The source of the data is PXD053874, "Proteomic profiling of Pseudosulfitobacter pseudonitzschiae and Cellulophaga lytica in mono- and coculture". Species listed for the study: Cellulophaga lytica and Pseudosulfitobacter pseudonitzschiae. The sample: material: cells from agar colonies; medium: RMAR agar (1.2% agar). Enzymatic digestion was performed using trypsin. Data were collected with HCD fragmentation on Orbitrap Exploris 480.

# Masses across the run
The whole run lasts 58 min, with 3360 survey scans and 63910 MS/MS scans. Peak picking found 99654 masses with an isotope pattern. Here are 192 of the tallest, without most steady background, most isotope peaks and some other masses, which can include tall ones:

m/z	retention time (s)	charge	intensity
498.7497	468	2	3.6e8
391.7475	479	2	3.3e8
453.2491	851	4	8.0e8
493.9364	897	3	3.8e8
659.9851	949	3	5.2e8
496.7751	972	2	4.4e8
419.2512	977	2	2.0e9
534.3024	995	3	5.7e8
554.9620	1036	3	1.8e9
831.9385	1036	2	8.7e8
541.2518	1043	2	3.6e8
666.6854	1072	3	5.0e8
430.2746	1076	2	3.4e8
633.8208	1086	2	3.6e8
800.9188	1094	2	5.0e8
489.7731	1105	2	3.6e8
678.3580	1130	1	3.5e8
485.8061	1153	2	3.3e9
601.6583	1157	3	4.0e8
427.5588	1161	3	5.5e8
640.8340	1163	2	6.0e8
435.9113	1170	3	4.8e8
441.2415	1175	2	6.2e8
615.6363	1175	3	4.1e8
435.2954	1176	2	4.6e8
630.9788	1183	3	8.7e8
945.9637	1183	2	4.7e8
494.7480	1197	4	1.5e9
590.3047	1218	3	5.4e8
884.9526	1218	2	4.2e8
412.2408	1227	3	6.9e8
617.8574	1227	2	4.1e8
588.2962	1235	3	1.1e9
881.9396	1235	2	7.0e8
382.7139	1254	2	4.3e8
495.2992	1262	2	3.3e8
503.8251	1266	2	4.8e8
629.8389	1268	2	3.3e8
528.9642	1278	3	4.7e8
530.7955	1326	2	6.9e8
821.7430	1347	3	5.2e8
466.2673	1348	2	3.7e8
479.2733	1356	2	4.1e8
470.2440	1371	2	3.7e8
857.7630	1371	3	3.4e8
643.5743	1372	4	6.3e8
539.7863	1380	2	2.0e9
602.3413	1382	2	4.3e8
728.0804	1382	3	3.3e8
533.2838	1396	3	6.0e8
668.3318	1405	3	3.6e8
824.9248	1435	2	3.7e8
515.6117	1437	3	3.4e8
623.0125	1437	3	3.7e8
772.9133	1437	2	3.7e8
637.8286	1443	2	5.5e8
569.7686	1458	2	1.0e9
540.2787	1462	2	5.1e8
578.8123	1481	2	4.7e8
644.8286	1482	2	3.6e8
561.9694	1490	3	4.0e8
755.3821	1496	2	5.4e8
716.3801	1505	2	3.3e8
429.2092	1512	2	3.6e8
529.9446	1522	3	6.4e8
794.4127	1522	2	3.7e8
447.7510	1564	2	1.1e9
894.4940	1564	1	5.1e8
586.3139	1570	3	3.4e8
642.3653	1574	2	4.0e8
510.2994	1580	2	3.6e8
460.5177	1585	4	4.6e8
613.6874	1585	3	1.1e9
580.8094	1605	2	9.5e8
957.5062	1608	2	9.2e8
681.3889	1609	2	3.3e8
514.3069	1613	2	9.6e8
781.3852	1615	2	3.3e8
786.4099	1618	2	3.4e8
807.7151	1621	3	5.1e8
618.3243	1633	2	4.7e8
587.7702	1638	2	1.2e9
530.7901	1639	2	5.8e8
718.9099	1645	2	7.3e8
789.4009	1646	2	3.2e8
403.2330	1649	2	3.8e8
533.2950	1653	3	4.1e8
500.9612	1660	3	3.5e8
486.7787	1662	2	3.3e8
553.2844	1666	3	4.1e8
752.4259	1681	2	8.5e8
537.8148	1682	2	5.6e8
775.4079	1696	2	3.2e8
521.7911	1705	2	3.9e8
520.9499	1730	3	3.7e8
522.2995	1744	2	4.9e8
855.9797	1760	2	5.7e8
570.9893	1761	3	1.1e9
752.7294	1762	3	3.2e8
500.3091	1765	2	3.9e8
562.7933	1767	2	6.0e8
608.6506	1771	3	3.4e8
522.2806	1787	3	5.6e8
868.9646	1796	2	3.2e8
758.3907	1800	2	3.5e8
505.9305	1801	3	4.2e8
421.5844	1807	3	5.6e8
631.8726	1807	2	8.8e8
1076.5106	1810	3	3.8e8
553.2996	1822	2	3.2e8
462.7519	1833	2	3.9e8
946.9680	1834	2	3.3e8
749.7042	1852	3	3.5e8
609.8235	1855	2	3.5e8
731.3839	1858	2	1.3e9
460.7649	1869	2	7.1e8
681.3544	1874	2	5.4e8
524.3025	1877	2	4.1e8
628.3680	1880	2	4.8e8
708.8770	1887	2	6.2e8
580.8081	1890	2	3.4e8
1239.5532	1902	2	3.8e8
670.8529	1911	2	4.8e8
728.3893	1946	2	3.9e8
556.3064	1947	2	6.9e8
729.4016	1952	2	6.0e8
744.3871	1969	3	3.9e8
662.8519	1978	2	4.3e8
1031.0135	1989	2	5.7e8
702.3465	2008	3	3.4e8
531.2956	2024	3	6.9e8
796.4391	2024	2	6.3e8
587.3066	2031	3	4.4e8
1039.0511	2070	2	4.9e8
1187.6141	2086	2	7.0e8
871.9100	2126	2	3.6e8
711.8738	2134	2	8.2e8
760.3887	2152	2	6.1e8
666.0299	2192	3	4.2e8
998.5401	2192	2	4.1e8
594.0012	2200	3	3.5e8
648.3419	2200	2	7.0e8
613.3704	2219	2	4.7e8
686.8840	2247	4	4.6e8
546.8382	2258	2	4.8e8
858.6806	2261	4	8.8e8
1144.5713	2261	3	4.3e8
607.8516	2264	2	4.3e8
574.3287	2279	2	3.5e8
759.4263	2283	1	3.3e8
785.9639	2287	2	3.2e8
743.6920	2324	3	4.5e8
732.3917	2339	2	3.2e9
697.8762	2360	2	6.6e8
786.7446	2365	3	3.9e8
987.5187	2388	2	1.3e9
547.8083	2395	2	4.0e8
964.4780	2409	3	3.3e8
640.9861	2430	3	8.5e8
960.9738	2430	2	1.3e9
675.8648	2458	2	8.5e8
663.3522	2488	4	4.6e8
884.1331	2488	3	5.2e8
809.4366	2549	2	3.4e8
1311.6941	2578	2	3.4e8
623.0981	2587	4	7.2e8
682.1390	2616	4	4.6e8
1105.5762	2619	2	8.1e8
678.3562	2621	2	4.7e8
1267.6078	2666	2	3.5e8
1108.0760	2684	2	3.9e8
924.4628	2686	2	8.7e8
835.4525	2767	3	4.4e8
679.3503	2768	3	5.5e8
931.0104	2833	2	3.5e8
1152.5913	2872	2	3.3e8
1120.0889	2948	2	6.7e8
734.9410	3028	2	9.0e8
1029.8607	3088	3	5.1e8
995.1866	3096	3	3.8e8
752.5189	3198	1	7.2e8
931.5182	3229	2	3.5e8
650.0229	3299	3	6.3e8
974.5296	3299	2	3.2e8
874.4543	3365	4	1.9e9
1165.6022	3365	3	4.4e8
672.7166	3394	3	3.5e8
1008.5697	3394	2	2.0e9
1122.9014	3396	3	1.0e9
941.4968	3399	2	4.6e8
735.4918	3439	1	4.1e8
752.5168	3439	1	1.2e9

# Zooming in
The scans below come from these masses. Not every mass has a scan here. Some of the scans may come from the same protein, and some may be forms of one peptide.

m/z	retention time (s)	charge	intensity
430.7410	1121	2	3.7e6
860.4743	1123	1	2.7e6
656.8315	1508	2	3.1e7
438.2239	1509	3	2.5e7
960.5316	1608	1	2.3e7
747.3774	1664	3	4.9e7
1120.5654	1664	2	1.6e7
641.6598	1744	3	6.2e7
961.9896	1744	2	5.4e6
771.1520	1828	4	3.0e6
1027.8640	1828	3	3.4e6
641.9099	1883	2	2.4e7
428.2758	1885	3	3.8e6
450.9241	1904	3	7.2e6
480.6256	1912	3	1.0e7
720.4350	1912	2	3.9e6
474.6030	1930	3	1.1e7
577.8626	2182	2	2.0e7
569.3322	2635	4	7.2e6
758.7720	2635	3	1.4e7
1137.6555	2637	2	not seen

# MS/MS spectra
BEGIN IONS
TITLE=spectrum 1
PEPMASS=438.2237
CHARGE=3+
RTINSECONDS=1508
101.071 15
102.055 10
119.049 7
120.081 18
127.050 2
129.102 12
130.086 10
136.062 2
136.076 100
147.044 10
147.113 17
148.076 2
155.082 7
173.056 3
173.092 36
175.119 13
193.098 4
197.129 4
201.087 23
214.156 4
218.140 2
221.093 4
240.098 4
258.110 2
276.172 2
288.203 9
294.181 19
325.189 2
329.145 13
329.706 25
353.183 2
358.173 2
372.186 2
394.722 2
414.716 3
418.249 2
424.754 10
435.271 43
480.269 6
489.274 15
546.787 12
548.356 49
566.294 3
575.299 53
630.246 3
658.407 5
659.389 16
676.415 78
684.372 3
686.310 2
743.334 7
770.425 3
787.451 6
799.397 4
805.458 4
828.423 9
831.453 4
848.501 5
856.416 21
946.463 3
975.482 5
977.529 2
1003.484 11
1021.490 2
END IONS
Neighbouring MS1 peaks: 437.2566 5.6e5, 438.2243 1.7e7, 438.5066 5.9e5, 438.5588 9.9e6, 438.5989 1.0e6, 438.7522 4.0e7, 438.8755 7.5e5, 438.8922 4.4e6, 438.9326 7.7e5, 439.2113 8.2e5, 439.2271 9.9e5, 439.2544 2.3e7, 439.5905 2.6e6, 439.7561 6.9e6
Top candidate: YGDEGDRLIFK [firm]
Source protein: Histidine--tRNA ligase (hisS, F0RHN2)
Interpreted peaks: 102.055 imm E; 120.081 imm F; 129.102 y1-H2O; 130.086 y1-NH3; 136.076 imm Y; 147.113 y1; 193.098 a2; 221.093 b2; 276.172 y2-H2O; 294.181 y2; 424.754 y7++; 480.269 y8-H2O++; 489.274 y8++; 546.787 y9++; 566.294 y10-H2O++; 575.299 y10++; 848.501 y7
Further peaks fit a co-eluting peptide: AEQIFLR (2+), giving 175.119 y1; 201.087 b2; 288.203 y2; 329.145 b3; 435.271 y3; 548.356 y4; 676.415 y5; 805.458 y6

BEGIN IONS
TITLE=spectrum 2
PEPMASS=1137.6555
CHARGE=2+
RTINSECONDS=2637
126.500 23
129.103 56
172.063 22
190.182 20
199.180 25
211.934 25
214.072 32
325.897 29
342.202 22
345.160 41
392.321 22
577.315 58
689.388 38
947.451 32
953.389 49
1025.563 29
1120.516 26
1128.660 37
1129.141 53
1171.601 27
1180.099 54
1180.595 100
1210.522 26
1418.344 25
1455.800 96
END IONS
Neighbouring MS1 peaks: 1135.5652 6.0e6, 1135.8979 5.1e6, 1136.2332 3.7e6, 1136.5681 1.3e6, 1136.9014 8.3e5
Top candidate: LIDFTVALDKLDKIGVEGVTK [tentative]
Source protein: Histidine--tRNA ligase (hisS, F0RHN2), if the peptide is right
Interpreted peaks: 129.103 y1-H2O; 199.180 a2; 342.202 b3; 689.388 b6; 1128.660 prec-H2O++; 1129.141 prec-NH3++; 1455.800 b13-NH3

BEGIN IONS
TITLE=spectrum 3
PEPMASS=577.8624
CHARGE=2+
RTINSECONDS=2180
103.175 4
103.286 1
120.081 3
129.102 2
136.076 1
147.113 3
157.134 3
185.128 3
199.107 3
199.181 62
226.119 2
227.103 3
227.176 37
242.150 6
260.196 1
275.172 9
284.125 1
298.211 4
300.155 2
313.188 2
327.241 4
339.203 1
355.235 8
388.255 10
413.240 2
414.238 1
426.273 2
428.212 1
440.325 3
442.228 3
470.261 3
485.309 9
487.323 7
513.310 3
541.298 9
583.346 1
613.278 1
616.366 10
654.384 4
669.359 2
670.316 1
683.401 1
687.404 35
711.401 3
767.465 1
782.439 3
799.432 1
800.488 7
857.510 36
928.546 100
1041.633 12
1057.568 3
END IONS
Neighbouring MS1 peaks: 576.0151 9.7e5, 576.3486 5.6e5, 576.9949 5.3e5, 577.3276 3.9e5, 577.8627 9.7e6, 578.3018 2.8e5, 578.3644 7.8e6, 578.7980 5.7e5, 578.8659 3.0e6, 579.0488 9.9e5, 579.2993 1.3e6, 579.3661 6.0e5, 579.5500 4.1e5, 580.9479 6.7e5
Top candidate: ILAGIAEVIGAK [firm]
Source protein: Histidine--tRNA ligase (hisS, F0RHN2)
Interpreted peaks: 129.102 y1-H2O; 147.113 y1; 157.134 int(LA-CO); 185.128 int(LA); 199.181 a2; 227.176 b2; 242.150 int(LAG); 275.172 y3; 298.211 b3; 300.155 int(AEV); 313.188 int(AGIA); 327.241 a4; 355.235 b4; 388.255 y4; 413.240 int(IAEV); 487.323 y5; 616.366 y6; 687.404 y7; 767.465 b8; 800.488 y8; 857.510 y9; 928.546 y10; 1041.633 y11

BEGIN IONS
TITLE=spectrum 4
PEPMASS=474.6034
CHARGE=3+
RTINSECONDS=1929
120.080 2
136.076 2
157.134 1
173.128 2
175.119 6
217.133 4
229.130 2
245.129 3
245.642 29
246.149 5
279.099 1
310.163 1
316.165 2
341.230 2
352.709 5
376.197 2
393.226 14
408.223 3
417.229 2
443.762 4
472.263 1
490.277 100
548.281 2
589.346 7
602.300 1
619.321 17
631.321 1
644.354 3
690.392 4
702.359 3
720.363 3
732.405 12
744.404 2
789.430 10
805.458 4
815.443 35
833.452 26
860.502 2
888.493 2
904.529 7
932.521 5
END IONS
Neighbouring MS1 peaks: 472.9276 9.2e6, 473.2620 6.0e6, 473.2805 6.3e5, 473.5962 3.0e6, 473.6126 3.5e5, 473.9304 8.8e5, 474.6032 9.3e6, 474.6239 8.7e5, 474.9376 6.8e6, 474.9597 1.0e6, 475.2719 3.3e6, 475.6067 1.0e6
Top candidate: ALRYDLTVPFAR [firm]
Source protein: Histidine--tRNA ligase (hisS, F0RHN2)
Interpreted peaks: 120.080 imm F; 136.076 imm Y; 157.134 a2; 175.119 y1; 217.133 int(PF-CO); 229.130 y2-NH3; 245.129 int(PF); 245.642 y4++; 279.099 int(YD); 310.163 b5++; 316.165 int(PFA); 341.230 b3; 376.197 y3-NH3; 393.226 y3; 408.223 b7-H2O++; 417.229 b7++; 472.263 y4-H2O; 490.277 y4; 548.281 int(LRYD); 589.346 y5; 619.321 b5; 690.392 y6; 732.405 b6; 805.458 a7; 815.443 b7-H2O; 833.452 b7; 904.529 a8; 932.521 b8

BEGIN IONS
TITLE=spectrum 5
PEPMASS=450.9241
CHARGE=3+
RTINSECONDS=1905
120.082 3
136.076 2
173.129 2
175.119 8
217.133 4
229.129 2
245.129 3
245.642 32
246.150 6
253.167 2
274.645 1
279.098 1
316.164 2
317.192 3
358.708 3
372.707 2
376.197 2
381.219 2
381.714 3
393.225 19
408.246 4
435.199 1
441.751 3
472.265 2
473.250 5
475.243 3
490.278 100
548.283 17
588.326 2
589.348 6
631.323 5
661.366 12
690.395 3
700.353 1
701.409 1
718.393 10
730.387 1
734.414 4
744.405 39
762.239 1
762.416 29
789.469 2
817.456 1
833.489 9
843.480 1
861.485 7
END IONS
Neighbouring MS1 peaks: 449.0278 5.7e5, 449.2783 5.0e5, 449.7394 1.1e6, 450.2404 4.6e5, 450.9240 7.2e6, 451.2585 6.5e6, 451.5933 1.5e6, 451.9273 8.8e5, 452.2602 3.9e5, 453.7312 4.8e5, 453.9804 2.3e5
Relative to scan 4, the neutral mass is about 71.04 Da lighter. The peaks in common include that scan's y1, y3, y4, y4++, y5 and y6. Shifted by that mass, divided by the ion's charge: scan 4's b5 to 548.283 (b4 here), b5++ to 274.645 (b4++ here), b6 to 661.366 (b5 here), b7 to 762.416 (b6 here), b7++ to 381.714 (b6++ here).
Top candidate: LRYDLTVPFAR [firm]
Source protein: Histidine--tRNA ligase (hisS, F0RHN2)
Interpreted peaks: 120.082 imm F; 136.076 imm Y; 175.119 y1; 217.133 b3++; 229.129 y2-NH3; 245.129 int(PF); 245.642 y4++; 253.167 b2-NH3; 274.645 b4++; 279.098 int(YD); 316.164 int(PFA); 372.707 b6-H2O++; 376.197 y3-NH3; 381.714 b6++; 393.225 y3; 435.199 int(RYD); 472.265 y4-H2O; 473.250 y4-NH3; 490.278 y4; 548.283 b4; 589.348 y5; 661.366 b5; 690.395 y6; 744.405 b6-H2O; 762.416 b6; 833.489 a7; 843.480 b7-H2O; 861.485 b7

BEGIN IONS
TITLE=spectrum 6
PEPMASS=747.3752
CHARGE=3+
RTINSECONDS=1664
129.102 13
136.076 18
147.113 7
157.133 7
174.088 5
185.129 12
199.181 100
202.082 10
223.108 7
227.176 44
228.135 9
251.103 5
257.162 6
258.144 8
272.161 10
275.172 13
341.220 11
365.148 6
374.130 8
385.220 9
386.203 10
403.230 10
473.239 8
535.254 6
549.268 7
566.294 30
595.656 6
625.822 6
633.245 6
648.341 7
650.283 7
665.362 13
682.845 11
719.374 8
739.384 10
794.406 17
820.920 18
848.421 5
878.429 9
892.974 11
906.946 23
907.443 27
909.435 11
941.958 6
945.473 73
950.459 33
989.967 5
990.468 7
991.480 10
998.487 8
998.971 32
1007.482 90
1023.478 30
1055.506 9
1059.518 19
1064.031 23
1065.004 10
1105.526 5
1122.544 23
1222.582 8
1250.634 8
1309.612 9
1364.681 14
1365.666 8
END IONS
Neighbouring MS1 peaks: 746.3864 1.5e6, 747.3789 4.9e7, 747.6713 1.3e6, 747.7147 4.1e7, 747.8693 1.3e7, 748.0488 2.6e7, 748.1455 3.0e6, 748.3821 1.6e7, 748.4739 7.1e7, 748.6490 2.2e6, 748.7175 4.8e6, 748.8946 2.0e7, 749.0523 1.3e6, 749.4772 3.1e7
Top candidate: ILNSGDYLNKVNDEVYQQK [good]
Source protein: Histidine--tRNA ligase (hisS, F0RHN2)
Interpreted peaks: 129.102 y1-H2O; 136.076 imm Y; 147.113 y1; 174.088 int(NS-CO); 199.181 a2; 202.082 int(NS); 227.176 b2; 228.135 int(LN); 257.162 y2-H2O; 258.144 y2-NH3; 275.172 y2; 341.220 b3; 374.130 int(NSGD); 385.220 y3-H2O; 386.203 y3-NH3; 403.230 y3; 549.268 y4-NH3; 566.294 y4; 625.822 y10++; 648.341 y5-NH3; 665.362 y5; 682.845 y11++; 739.384 y12++; 794.406 y6; 820.920 y13++; 878.429 y14++; 906.946 y15++; 907.443 y15++ M+1; 909.435 y7; 950.459 y16++; 998.971 y17-NH3++; 1007.482 y17++; 1023.478 y8; 1055.506 y18-NH3++; 1064.031 y18++; 1105.526 y9-NH3; 1122.544 y9; 1250.634 y10; 1364.681 y11
Further peaks fit a co-eluting peptide: LASYNPEALQEMK (2+), giving 185.129 b2; 272.161 b3; 535.254 y4; 719.374 y6; 848.421 y7; 945.473 y8; 1059.518 y9; 1222.582 y10; 1309.612 y11

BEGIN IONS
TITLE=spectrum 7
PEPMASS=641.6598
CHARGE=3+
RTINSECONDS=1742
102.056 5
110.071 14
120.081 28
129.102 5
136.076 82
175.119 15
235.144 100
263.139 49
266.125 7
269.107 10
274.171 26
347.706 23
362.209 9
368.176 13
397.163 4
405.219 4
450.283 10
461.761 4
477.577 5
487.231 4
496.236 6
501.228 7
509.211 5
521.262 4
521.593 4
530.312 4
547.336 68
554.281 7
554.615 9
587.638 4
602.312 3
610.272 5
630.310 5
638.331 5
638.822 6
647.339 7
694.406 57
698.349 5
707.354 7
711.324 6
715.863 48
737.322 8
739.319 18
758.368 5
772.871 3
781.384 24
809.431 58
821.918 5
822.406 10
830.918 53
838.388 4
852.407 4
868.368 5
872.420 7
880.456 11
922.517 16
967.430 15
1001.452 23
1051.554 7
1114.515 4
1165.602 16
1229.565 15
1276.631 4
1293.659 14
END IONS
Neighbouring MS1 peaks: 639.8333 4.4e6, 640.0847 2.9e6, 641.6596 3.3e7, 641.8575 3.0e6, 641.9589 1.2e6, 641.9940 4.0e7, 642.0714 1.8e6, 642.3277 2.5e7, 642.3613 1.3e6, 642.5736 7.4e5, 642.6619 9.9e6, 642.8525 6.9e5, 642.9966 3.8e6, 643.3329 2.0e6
Top candidate: YVVMHQNEIDFPFKR [firm]
Source protein: Histidine--tRNA ligase (hisS, F0RHN2)
Interpreted peaks: 102.056 imm E; 110.071 imm H; 120.081 imm F; 136.076 imm Y; 175.119 y1; 235.144 a2; 263.139 b2; 266.125 int(HQ); 269.107 int(MH); 274.171 y4++; 347.706 y5++; 362.209 b3; 368.176 int(VMH); 397.163 int(MHQ); 405.219 y6++; 450.283 y3; 461.761 y7++; 496.236 int(VMHQ); 501.228 b8++; 509.211 int(HQNE); 521.262 y12+++; 521.593 y12+++ M+1; 530.312 y4-NH3; 547.336 y4; 554.281 y13+++; 554.615 y13+++ M+1; 602.312 a5; 630.310 b5; 638.331 y10-H2O++; 638.822 y10-NH3++; 647.339 y10++; 694.406 y5; 707.354 y11-NH3++; 715.863 y11++; 758.368 b6; 772.871 y12-NH3++; 781.384 y12++; 809.431 y6; 821.918 y13-H2O++; 822.406 y13-NH3++; 830.918 y13++; 880.456 y14++; 922.517 y7; 1001.452 b8; 1051.554 y8; 1165.602 y9; 1229.565 b10; 1276.631 y10-NH3; 1293.659 y10

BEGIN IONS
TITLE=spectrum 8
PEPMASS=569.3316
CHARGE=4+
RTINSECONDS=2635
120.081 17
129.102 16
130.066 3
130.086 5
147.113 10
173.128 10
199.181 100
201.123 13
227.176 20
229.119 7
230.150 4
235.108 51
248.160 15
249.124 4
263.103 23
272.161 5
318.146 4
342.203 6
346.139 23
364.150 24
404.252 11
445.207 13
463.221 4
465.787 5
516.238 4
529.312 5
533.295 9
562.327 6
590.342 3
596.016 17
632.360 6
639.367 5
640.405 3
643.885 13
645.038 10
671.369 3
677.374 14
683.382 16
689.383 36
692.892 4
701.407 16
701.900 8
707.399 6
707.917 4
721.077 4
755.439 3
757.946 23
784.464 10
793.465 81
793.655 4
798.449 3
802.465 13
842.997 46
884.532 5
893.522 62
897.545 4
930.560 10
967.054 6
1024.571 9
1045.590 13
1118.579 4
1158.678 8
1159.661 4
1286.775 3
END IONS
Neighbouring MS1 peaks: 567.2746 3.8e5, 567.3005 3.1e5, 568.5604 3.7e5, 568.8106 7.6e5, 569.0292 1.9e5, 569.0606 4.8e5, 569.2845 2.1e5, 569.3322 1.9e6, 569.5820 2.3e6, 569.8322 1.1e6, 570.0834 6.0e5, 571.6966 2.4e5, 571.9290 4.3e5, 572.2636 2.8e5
Top candidate: LIDFTVALDKLDKIGVEGVTK [firm]
Source protein: Histidine--tRNA ligase (hisS, F0RHN2)
Interpreted peaks: 120.081 imm F; 129.102 y1-H2O; 130.086 y1-NH3; 147.113 y1; 173.128 int(TV-CO); 199.181 a2; 201.123 int(TV); 227.176 b2; 229.119 int(ID); 230.150 y2-H2O; 235.108 int(DF-CO); 248.160 y2; 249.124 int(FT); 263.103 int(DF); 272.161 int(TVA); 342.203 b3; 346.139 int(DFT-H2O); 364.150 int(DFT); 404.252 y4; 463.221 int(DFTV); 465.787 y9++; 529.312 b14+++; 533.295 y5; 562.327 y16+++; 596.016 y17+++; 632.360 y6; 643.885 y12++; 645.038 y18+++; 671.369 b6-H2O; 683.382 y19+++; 689.383 b6; 692.892 y13-NH3++; 701.407 y13++; 721.077 y20+++; 757.946 y14++; 784.464 y8-H2O; 793.465 b14++; 802.465 y8; 842.997 y16++; 893.522 y17++; 930.560 y9; 967.054 y18++; 1024.571 y19++; 1045.590 y10; 1158.678 y11; 1286.775 y12

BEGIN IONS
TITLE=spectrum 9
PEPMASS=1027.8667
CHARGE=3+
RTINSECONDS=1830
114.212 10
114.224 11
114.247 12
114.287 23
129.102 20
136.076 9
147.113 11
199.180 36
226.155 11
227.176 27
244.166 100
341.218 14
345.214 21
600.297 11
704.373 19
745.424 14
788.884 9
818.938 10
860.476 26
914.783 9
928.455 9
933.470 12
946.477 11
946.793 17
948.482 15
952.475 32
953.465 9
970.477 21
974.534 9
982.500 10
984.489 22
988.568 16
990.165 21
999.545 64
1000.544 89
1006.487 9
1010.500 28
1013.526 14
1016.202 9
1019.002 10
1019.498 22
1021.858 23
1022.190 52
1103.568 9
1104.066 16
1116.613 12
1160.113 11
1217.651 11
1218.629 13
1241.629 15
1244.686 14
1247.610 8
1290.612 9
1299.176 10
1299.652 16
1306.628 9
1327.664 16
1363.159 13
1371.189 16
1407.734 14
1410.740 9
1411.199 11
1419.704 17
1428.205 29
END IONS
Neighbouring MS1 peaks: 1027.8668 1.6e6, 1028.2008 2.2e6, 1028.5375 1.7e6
Compared with scan 6, this peptide measures about 841.47 Da heavier. Recurring here: that scan's b2, b3 and y1. Moved by the same mass, divided by the ion's charge: that scan's y3 to 1244.686 (y11 here), y11++ to 1103.568 (y19++ here), y12++ to 1160.113 (y20++ here), y13++ to 1241.629 (y21++ here), y14++ to 1299.176 (y22++ here).
Top candidate: ILNSGDYLNKVNDEVYQQKDSSLLTPK [firm]
Source protein: Histidine--tRNA ligase (hisS, F0RHN2)
Interpreted peaks: 129.102 y1-H2O; 136.076 imm Y; 147.113 y1; 199.180 a2; 226.155 y2-H2O; 227.176 b2; 244.166 y2; 341.218 b3; 345.214 y3; 600.297 b6; 704.373 y12++; 860.476 y8; 952.475 y25+++; 982.500 y17++; 988.568 y9; 990.165 y26+++; 1021.858 prec-H2O+++; 1022.190 prec-NH3+++; 1103.568 y19++; 1104.066 y19++ M+1; 1116.613 y10; 1160.113 y20++; 1217.651 b11; 1241.629 y21++; 1244.686 y11; 1247.610 b22-NH3++; 1299.176 y22++; 1327.664 y23++; 1371.189 y24++; 1407.734 y12; 1411.199 b25-NH3++; 1419.704 b25++; 1428.205 y25++

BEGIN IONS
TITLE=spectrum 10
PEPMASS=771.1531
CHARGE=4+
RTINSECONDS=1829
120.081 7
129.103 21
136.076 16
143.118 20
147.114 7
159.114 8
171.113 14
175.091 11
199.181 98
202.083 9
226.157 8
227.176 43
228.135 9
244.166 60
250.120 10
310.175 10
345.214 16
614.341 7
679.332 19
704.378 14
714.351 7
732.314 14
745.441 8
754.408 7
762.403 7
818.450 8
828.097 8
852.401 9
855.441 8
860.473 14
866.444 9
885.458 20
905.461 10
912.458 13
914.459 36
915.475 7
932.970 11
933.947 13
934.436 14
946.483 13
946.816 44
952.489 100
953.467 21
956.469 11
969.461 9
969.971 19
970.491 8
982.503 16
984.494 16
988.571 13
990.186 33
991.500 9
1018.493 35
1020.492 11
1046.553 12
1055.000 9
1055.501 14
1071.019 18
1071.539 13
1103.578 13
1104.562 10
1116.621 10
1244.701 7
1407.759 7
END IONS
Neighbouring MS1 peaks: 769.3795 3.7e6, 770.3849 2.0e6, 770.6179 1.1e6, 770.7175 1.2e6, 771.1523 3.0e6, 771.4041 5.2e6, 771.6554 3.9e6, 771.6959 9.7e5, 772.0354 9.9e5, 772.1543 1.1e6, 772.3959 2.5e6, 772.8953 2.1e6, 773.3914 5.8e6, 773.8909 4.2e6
Same neutral mass as scan 9, in a different charge state and at about the same time. Recurring here: that scan's y10, y11, y12, y12++, y17++, y19++, y25+++ and y26+++.
Top candidate: ILNSGDYLNKVNDEVYQQKDSSLLTPK [firm]
Source protein: Histidine--tRNA ligase (hisS, F0RHN2)
Interpreted peaks: 129.103 y1-H2O; 136.076 imm Y; 147.114 y1; 199.181 a2; 202.083 int(NS); 226.157 y2-H2O; 227.176 b2; 228.135 int(LN); 244.166 y2; 345.214 y3; 614.341 y11-NH3++; 704.378 y12++; 745.441 y7; 828.097 y21+++; 860.473 y8; 866.444 y22+++; 885.458 y23+++; 914.459 y24+++; 932.970 y16++; 946.816 b25+++; 952.489 y25+++; 982.503 y17++; 988.571 y9; 990.186 y26+++; 1046.553 y18++; 1103.578 y19++; 1116.621 y10; 1244.701 y11; 1407.759 y12

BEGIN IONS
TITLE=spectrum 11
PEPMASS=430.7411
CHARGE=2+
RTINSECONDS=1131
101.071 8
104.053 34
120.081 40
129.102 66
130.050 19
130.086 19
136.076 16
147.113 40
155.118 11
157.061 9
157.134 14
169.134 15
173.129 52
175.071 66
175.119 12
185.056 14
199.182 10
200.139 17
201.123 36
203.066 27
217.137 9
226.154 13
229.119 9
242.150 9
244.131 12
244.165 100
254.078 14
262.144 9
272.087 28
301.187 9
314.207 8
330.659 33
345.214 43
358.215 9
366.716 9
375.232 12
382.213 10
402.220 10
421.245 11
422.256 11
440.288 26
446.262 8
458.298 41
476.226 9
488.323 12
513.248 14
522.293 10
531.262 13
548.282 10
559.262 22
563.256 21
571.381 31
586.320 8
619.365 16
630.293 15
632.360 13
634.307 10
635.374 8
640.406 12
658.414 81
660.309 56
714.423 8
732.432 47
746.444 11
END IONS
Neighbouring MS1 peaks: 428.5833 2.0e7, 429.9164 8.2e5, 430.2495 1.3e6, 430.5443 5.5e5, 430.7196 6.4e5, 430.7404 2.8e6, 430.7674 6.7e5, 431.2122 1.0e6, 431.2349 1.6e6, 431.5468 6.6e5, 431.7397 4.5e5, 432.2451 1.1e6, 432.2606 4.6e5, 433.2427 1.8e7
Compared with scan 9, the neutral mass is about 2221.11 Da lighter. Recurring here: that scan's y1, y2 and y3.
Top candidate: DSSLLTPK [firm]
Source protein: Histidine--tRNA ligase (hisS, F0RHN2)
Interpreted peaks: 129.102 y1-H2O; 130.086 y1-NH3; 147.113 y1; 175.071 a2; 185.056 b2-H2O; 203.066 b2; 226.154 y2-H2O; 244.165 y2; 272.087 b3-H2O; 314.207 int(SLL); 345.214 y3; 440.288 y4-H2O; 458.298 y4; 571.381 y5; 640.406 y6-H2O; 658.414 y6

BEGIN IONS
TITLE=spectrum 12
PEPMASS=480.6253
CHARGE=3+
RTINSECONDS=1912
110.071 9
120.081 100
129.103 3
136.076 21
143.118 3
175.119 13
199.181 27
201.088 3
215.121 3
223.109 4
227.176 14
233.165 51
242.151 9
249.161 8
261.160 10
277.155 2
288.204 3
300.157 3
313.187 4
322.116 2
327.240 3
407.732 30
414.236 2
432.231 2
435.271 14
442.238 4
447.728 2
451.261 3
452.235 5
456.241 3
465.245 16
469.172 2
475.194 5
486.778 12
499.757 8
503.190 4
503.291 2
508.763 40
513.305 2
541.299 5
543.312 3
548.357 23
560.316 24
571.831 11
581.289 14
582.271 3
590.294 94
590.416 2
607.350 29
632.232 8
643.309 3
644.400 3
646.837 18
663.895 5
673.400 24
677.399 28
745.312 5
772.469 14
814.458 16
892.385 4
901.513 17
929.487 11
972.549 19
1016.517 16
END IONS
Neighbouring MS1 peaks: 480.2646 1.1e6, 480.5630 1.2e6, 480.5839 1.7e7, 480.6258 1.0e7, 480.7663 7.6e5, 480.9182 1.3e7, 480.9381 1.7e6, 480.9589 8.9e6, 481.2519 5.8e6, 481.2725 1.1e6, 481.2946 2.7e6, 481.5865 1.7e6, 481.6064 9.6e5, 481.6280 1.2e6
Against scan 3, this peptide measures about 285.14 Da heavier. The peaks in common include that scan's b2. Shifted by that mass: scan 3's y3 to 560.316 (y5 here), y4 to 673.400 (y6 here), y5 to 772.469 (y7 here), y6 to 901.513 (y8 here), y7 to 972.549 (y9 here).
Top candidate: ILAGIAEVIGAKER [firm]
Source protein: Histidine--tRNA ligase (hisS, F0RHN2)
Interpreted peaks: 175.119 y1; 199.181 a2; 227.176 b2; 242.151 int(LAG); 300.157 int(AEV); 313.187 int(AGIA); 451.261 y8++; 486.778 y9++; 503.291 y4; 560.316 y5; 571.831 y11++; 607.350 y12++; 663.895 y13++; 673.400 y6; 772.469 y7; 901.513 y8; 972.549 y9
Further peaks fit a co-eluting peptide: FLYSDHEIFLR (3+), giving 261.160 b2; 288.204 y2; 435.271 y3; 548.357 y4; 677.399 y5; 814.458 y6; 892.385 b7; 929.487 y7; 1016.517 y8

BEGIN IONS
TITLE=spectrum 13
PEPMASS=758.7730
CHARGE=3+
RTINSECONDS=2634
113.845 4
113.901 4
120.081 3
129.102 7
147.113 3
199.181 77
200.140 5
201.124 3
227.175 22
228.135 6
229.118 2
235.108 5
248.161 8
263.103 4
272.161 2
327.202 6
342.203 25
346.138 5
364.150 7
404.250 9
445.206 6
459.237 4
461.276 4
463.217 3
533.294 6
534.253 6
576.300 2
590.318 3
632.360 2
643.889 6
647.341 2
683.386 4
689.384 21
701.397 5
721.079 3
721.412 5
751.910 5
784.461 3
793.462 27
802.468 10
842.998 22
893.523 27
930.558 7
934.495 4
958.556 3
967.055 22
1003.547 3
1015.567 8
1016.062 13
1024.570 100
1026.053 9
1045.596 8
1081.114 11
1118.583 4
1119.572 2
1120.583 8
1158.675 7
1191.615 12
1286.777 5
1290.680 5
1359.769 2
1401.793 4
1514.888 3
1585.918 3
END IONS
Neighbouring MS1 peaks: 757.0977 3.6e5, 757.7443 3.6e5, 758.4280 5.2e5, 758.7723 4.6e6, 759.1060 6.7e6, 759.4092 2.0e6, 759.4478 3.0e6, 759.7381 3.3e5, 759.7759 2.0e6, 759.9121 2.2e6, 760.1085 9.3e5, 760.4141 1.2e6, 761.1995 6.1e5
The same neutral mass as scan 8, in a different charge state and at about the same time. Recurring here: scan 8's y12++, y13++, y16++, y17++, y18++, y19++, y19+++ and y20+++.
Top candidate: LIDFTVALDKLDKIGVEGVTK [firm]
Source protein: Histidine--tRNA ligase (hisS, F0RHN2)
Interpreted peaks: 120.081 imm F; 129.102 y1-H2O; 147.113 y1; 199.181 a2; 201.124 int(TV); 227.175 b2; 229.118 int(ID); 235.108 int(DF-CO); 248.161 y2; 263.103 int(DF); 272.161 int(TVA); 342.203 b3; 346.138 int(DFT-H2O); 364.150 int(DFT); 404.250 y4; 463.217 int(DFTV); 533.294 y5; 590.318 b5; 632.360 y6; 643.889 y12++; 683.386 y19+++; 689.384 b6; 701.397 y13++; 721.079 y20+++; 721.412 y20+++ M+1; 784.461 y8-H2O; 793.462 b14++; 802.468 y8; 842.998 y16++; 893.523 y17++; 930.558 y9; 967.055 y18++; 1015.567 y19-H2O++; 1016.062 y19-NH3++; 1024.570 y19++; 1045.596 y10; 1081.114 y20++; 1158.675 y11; 1286.777 y12; 1401.793 y13; 1514.888 y14; 1585.918 b14
Further peaks fit a co-eluting peptide: NLVAWTNIFSPQK (2+), giving 228.135 b2; 327.202 b3; 934.495 y8; 1120.583 y9; 1191.615 y10; 1290.680 y11

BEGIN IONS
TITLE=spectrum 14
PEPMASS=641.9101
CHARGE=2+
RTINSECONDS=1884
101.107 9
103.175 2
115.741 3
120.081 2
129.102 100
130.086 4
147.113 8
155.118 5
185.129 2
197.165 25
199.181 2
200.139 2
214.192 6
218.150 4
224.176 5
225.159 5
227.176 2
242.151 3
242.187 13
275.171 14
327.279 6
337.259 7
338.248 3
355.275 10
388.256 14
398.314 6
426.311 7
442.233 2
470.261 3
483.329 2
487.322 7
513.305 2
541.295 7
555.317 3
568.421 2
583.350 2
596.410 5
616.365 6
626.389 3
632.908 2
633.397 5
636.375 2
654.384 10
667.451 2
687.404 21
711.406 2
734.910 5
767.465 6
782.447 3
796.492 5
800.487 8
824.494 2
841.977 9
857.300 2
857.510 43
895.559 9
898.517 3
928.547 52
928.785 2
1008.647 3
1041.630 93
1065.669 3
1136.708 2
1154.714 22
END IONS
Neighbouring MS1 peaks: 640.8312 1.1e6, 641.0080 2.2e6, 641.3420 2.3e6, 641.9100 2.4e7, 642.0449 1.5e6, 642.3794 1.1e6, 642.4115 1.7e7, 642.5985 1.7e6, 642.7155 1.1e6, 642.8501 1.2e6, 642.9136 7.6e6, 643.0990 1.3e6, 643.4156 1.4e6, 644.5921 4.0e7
Relative to scan 3, this peptide measures about 128.10 Da heavier. The peaks in common include that scan's y4, y5, y6, y7, y8, y9, y10 and y11. Shifted by that mass: that scan's b2 to 355.275 (b3 here), b3 to 426.311 (b4 here), b4 to 483.329 (b5 here), b8 to 895.559 (b9 here).
Top candidate: KILAGIAEVIGAK [firm]
Source protein: Histidine--tRNA ligase (hisS, F0RHN2)
Interpreted peaks: 101.107 a1; 129.102 y1-H2O; 130.086 y1-NH3; 147.113 y1; 185.129 int(LA); 199.181 int(IL-CO); 200.139 y2-H2O; 214.192 a2; 218.150 y2; 224.176 b2-H2O; 225.159 b2-NH3; 227.176 int(IL); 242.151 int(LAG); 242.187 b2; 275.171 y3; 327.279 a3; 337.259 b3-H2O; 338.248 b3-NH3; 355.275 b3; 388.256 y4; 398.314 a4; 426.311 b4; 483.329 b5; 487.322 y5; 568.421 a6; 596.410 b6; 616.365 y6; 632.908 prec-H2O++; 633.397 prec-NH3++; 667.451 b7; 687.404 y7; 796.492 b8; 800.487 y8; 857.510 y9; 895.559 b9; 928.547 y10; 1008.647 b10; 1041.630 y11; 1065.669 b11; 1136.708 b12; 1154.714 y12

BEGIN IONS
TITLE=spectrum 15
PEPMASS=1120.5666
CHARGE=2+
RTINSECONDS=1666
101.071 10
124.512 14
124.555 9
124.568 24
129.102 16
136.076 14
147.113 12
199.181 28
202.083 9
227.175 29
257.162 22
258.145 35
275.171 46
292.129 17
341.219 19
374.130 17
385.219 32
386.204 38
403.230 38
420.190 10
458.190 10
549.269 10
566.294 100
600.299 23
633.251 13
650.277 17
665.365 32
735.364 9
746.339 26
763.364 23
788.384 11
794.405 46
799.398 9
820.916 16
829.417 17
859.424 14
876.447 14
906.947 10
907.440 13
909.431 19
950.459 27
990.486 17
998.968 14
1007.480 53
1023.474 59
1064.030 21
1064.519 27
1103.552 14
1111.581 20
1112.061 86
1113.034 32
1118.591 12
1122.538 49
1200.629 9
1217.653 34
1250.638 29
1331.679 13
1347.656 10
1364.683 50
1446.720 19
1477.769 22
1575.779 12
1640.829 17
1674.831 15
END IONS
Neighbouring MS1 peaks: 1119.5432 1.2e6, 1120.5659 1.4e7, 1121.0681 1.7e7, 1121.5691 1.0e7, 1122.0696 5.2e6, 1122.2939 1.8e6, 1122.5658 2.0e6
The same neutral mass as scan 6, at another charge and at about the same time. Shared peaks include scan 6's y9, y10, y11, y13++, y15++, y16++, y17++ and y18++.
Top candidate: ILNSGDYLNKVNDEVYQQK [firm]
Source protein: Histidine--tRNA ligase (hisS, F0RHN2)
Interpreted peaks: 101.071 imm Q; 129.102 y1-H2O; 136.076 imm Y; 147.113 y1; 199.181 a2; 202.083 int(NS); 227.175 b2; 257.162 y2-H2O; 258.145 y2-NH3; 275.171 y2; 292.129 int(YQ); 341.219 b3; 374.130 int(NSGD); 385.219 y3-H2O; 386.204 y3-NH3; 403.230 y3; 420.190 int(YQQ); 458.190 int(VNDE); 549.269 y4-NH3; 566.294 y4; 600.299 b6; 665.365 y5; 735.364 a7; 746.339 b7-NH3; 763.364 b7; 788.384 b14++; 794.405 y6; 820.916 y13++; 859.424 b8-NH3; 876.447 b8; 906.947 y15++; 909.431 y7; 950.459 y16++; 990.486 b9; 998.968 y17-NH3++; 1007.480 y17++; 1023.474 y8; 1064.030 y18++; 1112.061 prec-NH3++; 1118.591 b10; 1122.538 y9; 1200.629 b11-NH3; 1217.653 b11; 1250.638 y10; 1347.656 y11-NH3; 1364.683 y11; 1446.720 b13; 1477.769 y12; 1575.779 b14; 1640.829 y13; 1674.831 b15

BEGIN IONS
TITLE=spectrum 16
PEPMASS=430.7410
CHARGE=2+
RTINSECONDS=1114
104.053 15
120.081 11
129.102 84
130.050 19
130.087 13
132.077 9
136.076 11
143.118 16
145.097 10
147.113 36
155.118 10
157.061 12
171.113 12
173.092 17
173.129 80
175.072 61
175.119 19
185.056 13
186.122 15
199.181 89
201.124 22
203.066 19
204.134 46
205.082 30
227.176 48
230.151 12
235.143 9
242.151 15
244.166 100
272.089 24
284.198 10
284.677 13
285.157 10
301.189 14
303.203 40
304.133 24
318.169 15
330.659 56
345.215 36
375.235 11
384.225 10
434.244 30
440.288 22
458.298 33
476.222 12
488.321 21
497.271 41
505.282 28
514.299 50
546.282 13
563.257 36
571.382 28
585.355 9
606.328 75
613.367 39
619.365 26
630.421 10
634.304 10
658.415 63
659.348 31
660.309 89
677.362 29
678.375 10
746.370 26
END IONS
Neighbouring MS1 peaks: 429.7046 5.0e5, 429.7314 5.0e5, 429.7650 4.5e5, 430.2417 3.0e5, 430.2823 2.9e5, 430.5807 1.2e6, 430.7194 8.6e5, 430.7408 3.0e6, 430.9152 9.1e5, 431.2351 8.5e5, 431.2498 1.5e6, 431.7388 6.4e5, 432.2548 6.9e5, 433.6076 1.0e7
Same precursor as scan 11 and at about the same time. Shared peaks include scan 11's b2, y1, y2, y3, y4, y5 and y6.
Top candidate: DSSLLTPK [firm]
Source protein: Histidine--tRNA ligase (hisS, F0RHN2)
Interpreted peaks: 129.102 y1-H2O; 130.087 y1-NH3; 147.113 y1; 175.072 a2; 185.056 b2-H2O; 203.066 b2; 244.166 y2; 272.089 b3-H2O; 345.215 y3; 440.288 y4-H2O; 458.298 y4; 571.382 y5; 658.415 y6

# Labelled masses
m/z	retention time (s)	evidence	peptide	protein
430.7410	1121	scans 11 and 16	DSSLLTPK	hisS
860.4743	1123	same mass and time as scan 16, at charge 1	DSSLLTPK	hisS
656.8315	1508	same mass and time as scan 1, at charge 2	YGDEGDRLIFK	hisS
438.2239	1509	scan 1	YGDEGDRLIFK	hisS
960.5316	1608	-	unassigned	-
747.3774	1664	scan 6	ILNSGDYLNKVNDEVYQQK	hisS
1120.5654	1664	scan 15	ILNSGDYLNKVNDEVYQQK	hisS
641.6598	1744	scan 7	YVVMHQNEIDFPFKR	hisS
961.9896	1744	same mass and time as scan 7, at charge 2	YVVMHQNEIDFPFKR	hisS
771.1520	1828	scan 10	ILNSGDYLNKVNDEVYQQKDSSLLTPK	hisS
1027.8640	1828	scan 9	ILNSGDYLNKVNDEVYQQKDSSLLTPK	hisS
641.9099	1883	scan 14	KILAGIAEVIGAK	hisS
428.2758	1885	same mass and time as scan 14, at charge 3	KILAGIAEVIGAK	hisS
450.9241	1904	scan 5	LRYDLTVPFAR	hisS
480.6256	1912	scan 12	ILAGIAEVIGAKER	hisS
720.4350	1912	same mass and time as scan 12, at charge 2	ILAGIAEVIGAKER	hisS
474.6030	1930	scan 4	ALRYDLTVPFAR	hisS
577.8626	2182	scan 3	ILAGIAEVIGAK	hisS
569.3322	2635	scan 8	LIDFTVALDKLDKIGVEGVTK	hisS
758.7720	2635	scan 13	LIDFTVALDKLDKIGVEGVTK	hisS
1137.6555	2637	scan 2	LIDFTVALDKLDKIGVEGVTK (uncertain)	hisS, if the peptide is right

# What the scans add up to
- Scans 1, 3, 4, 5, 6, 7, 8, 9, 10, 11, 12, 13, 14, 15 and 16: 11 peptides of Histidine--tRNA ligase (hisS, F0RHN2). These scans cover residues 56-93, 98-124 and 187-222 of its 458 residues. Scan 2 may belong here too.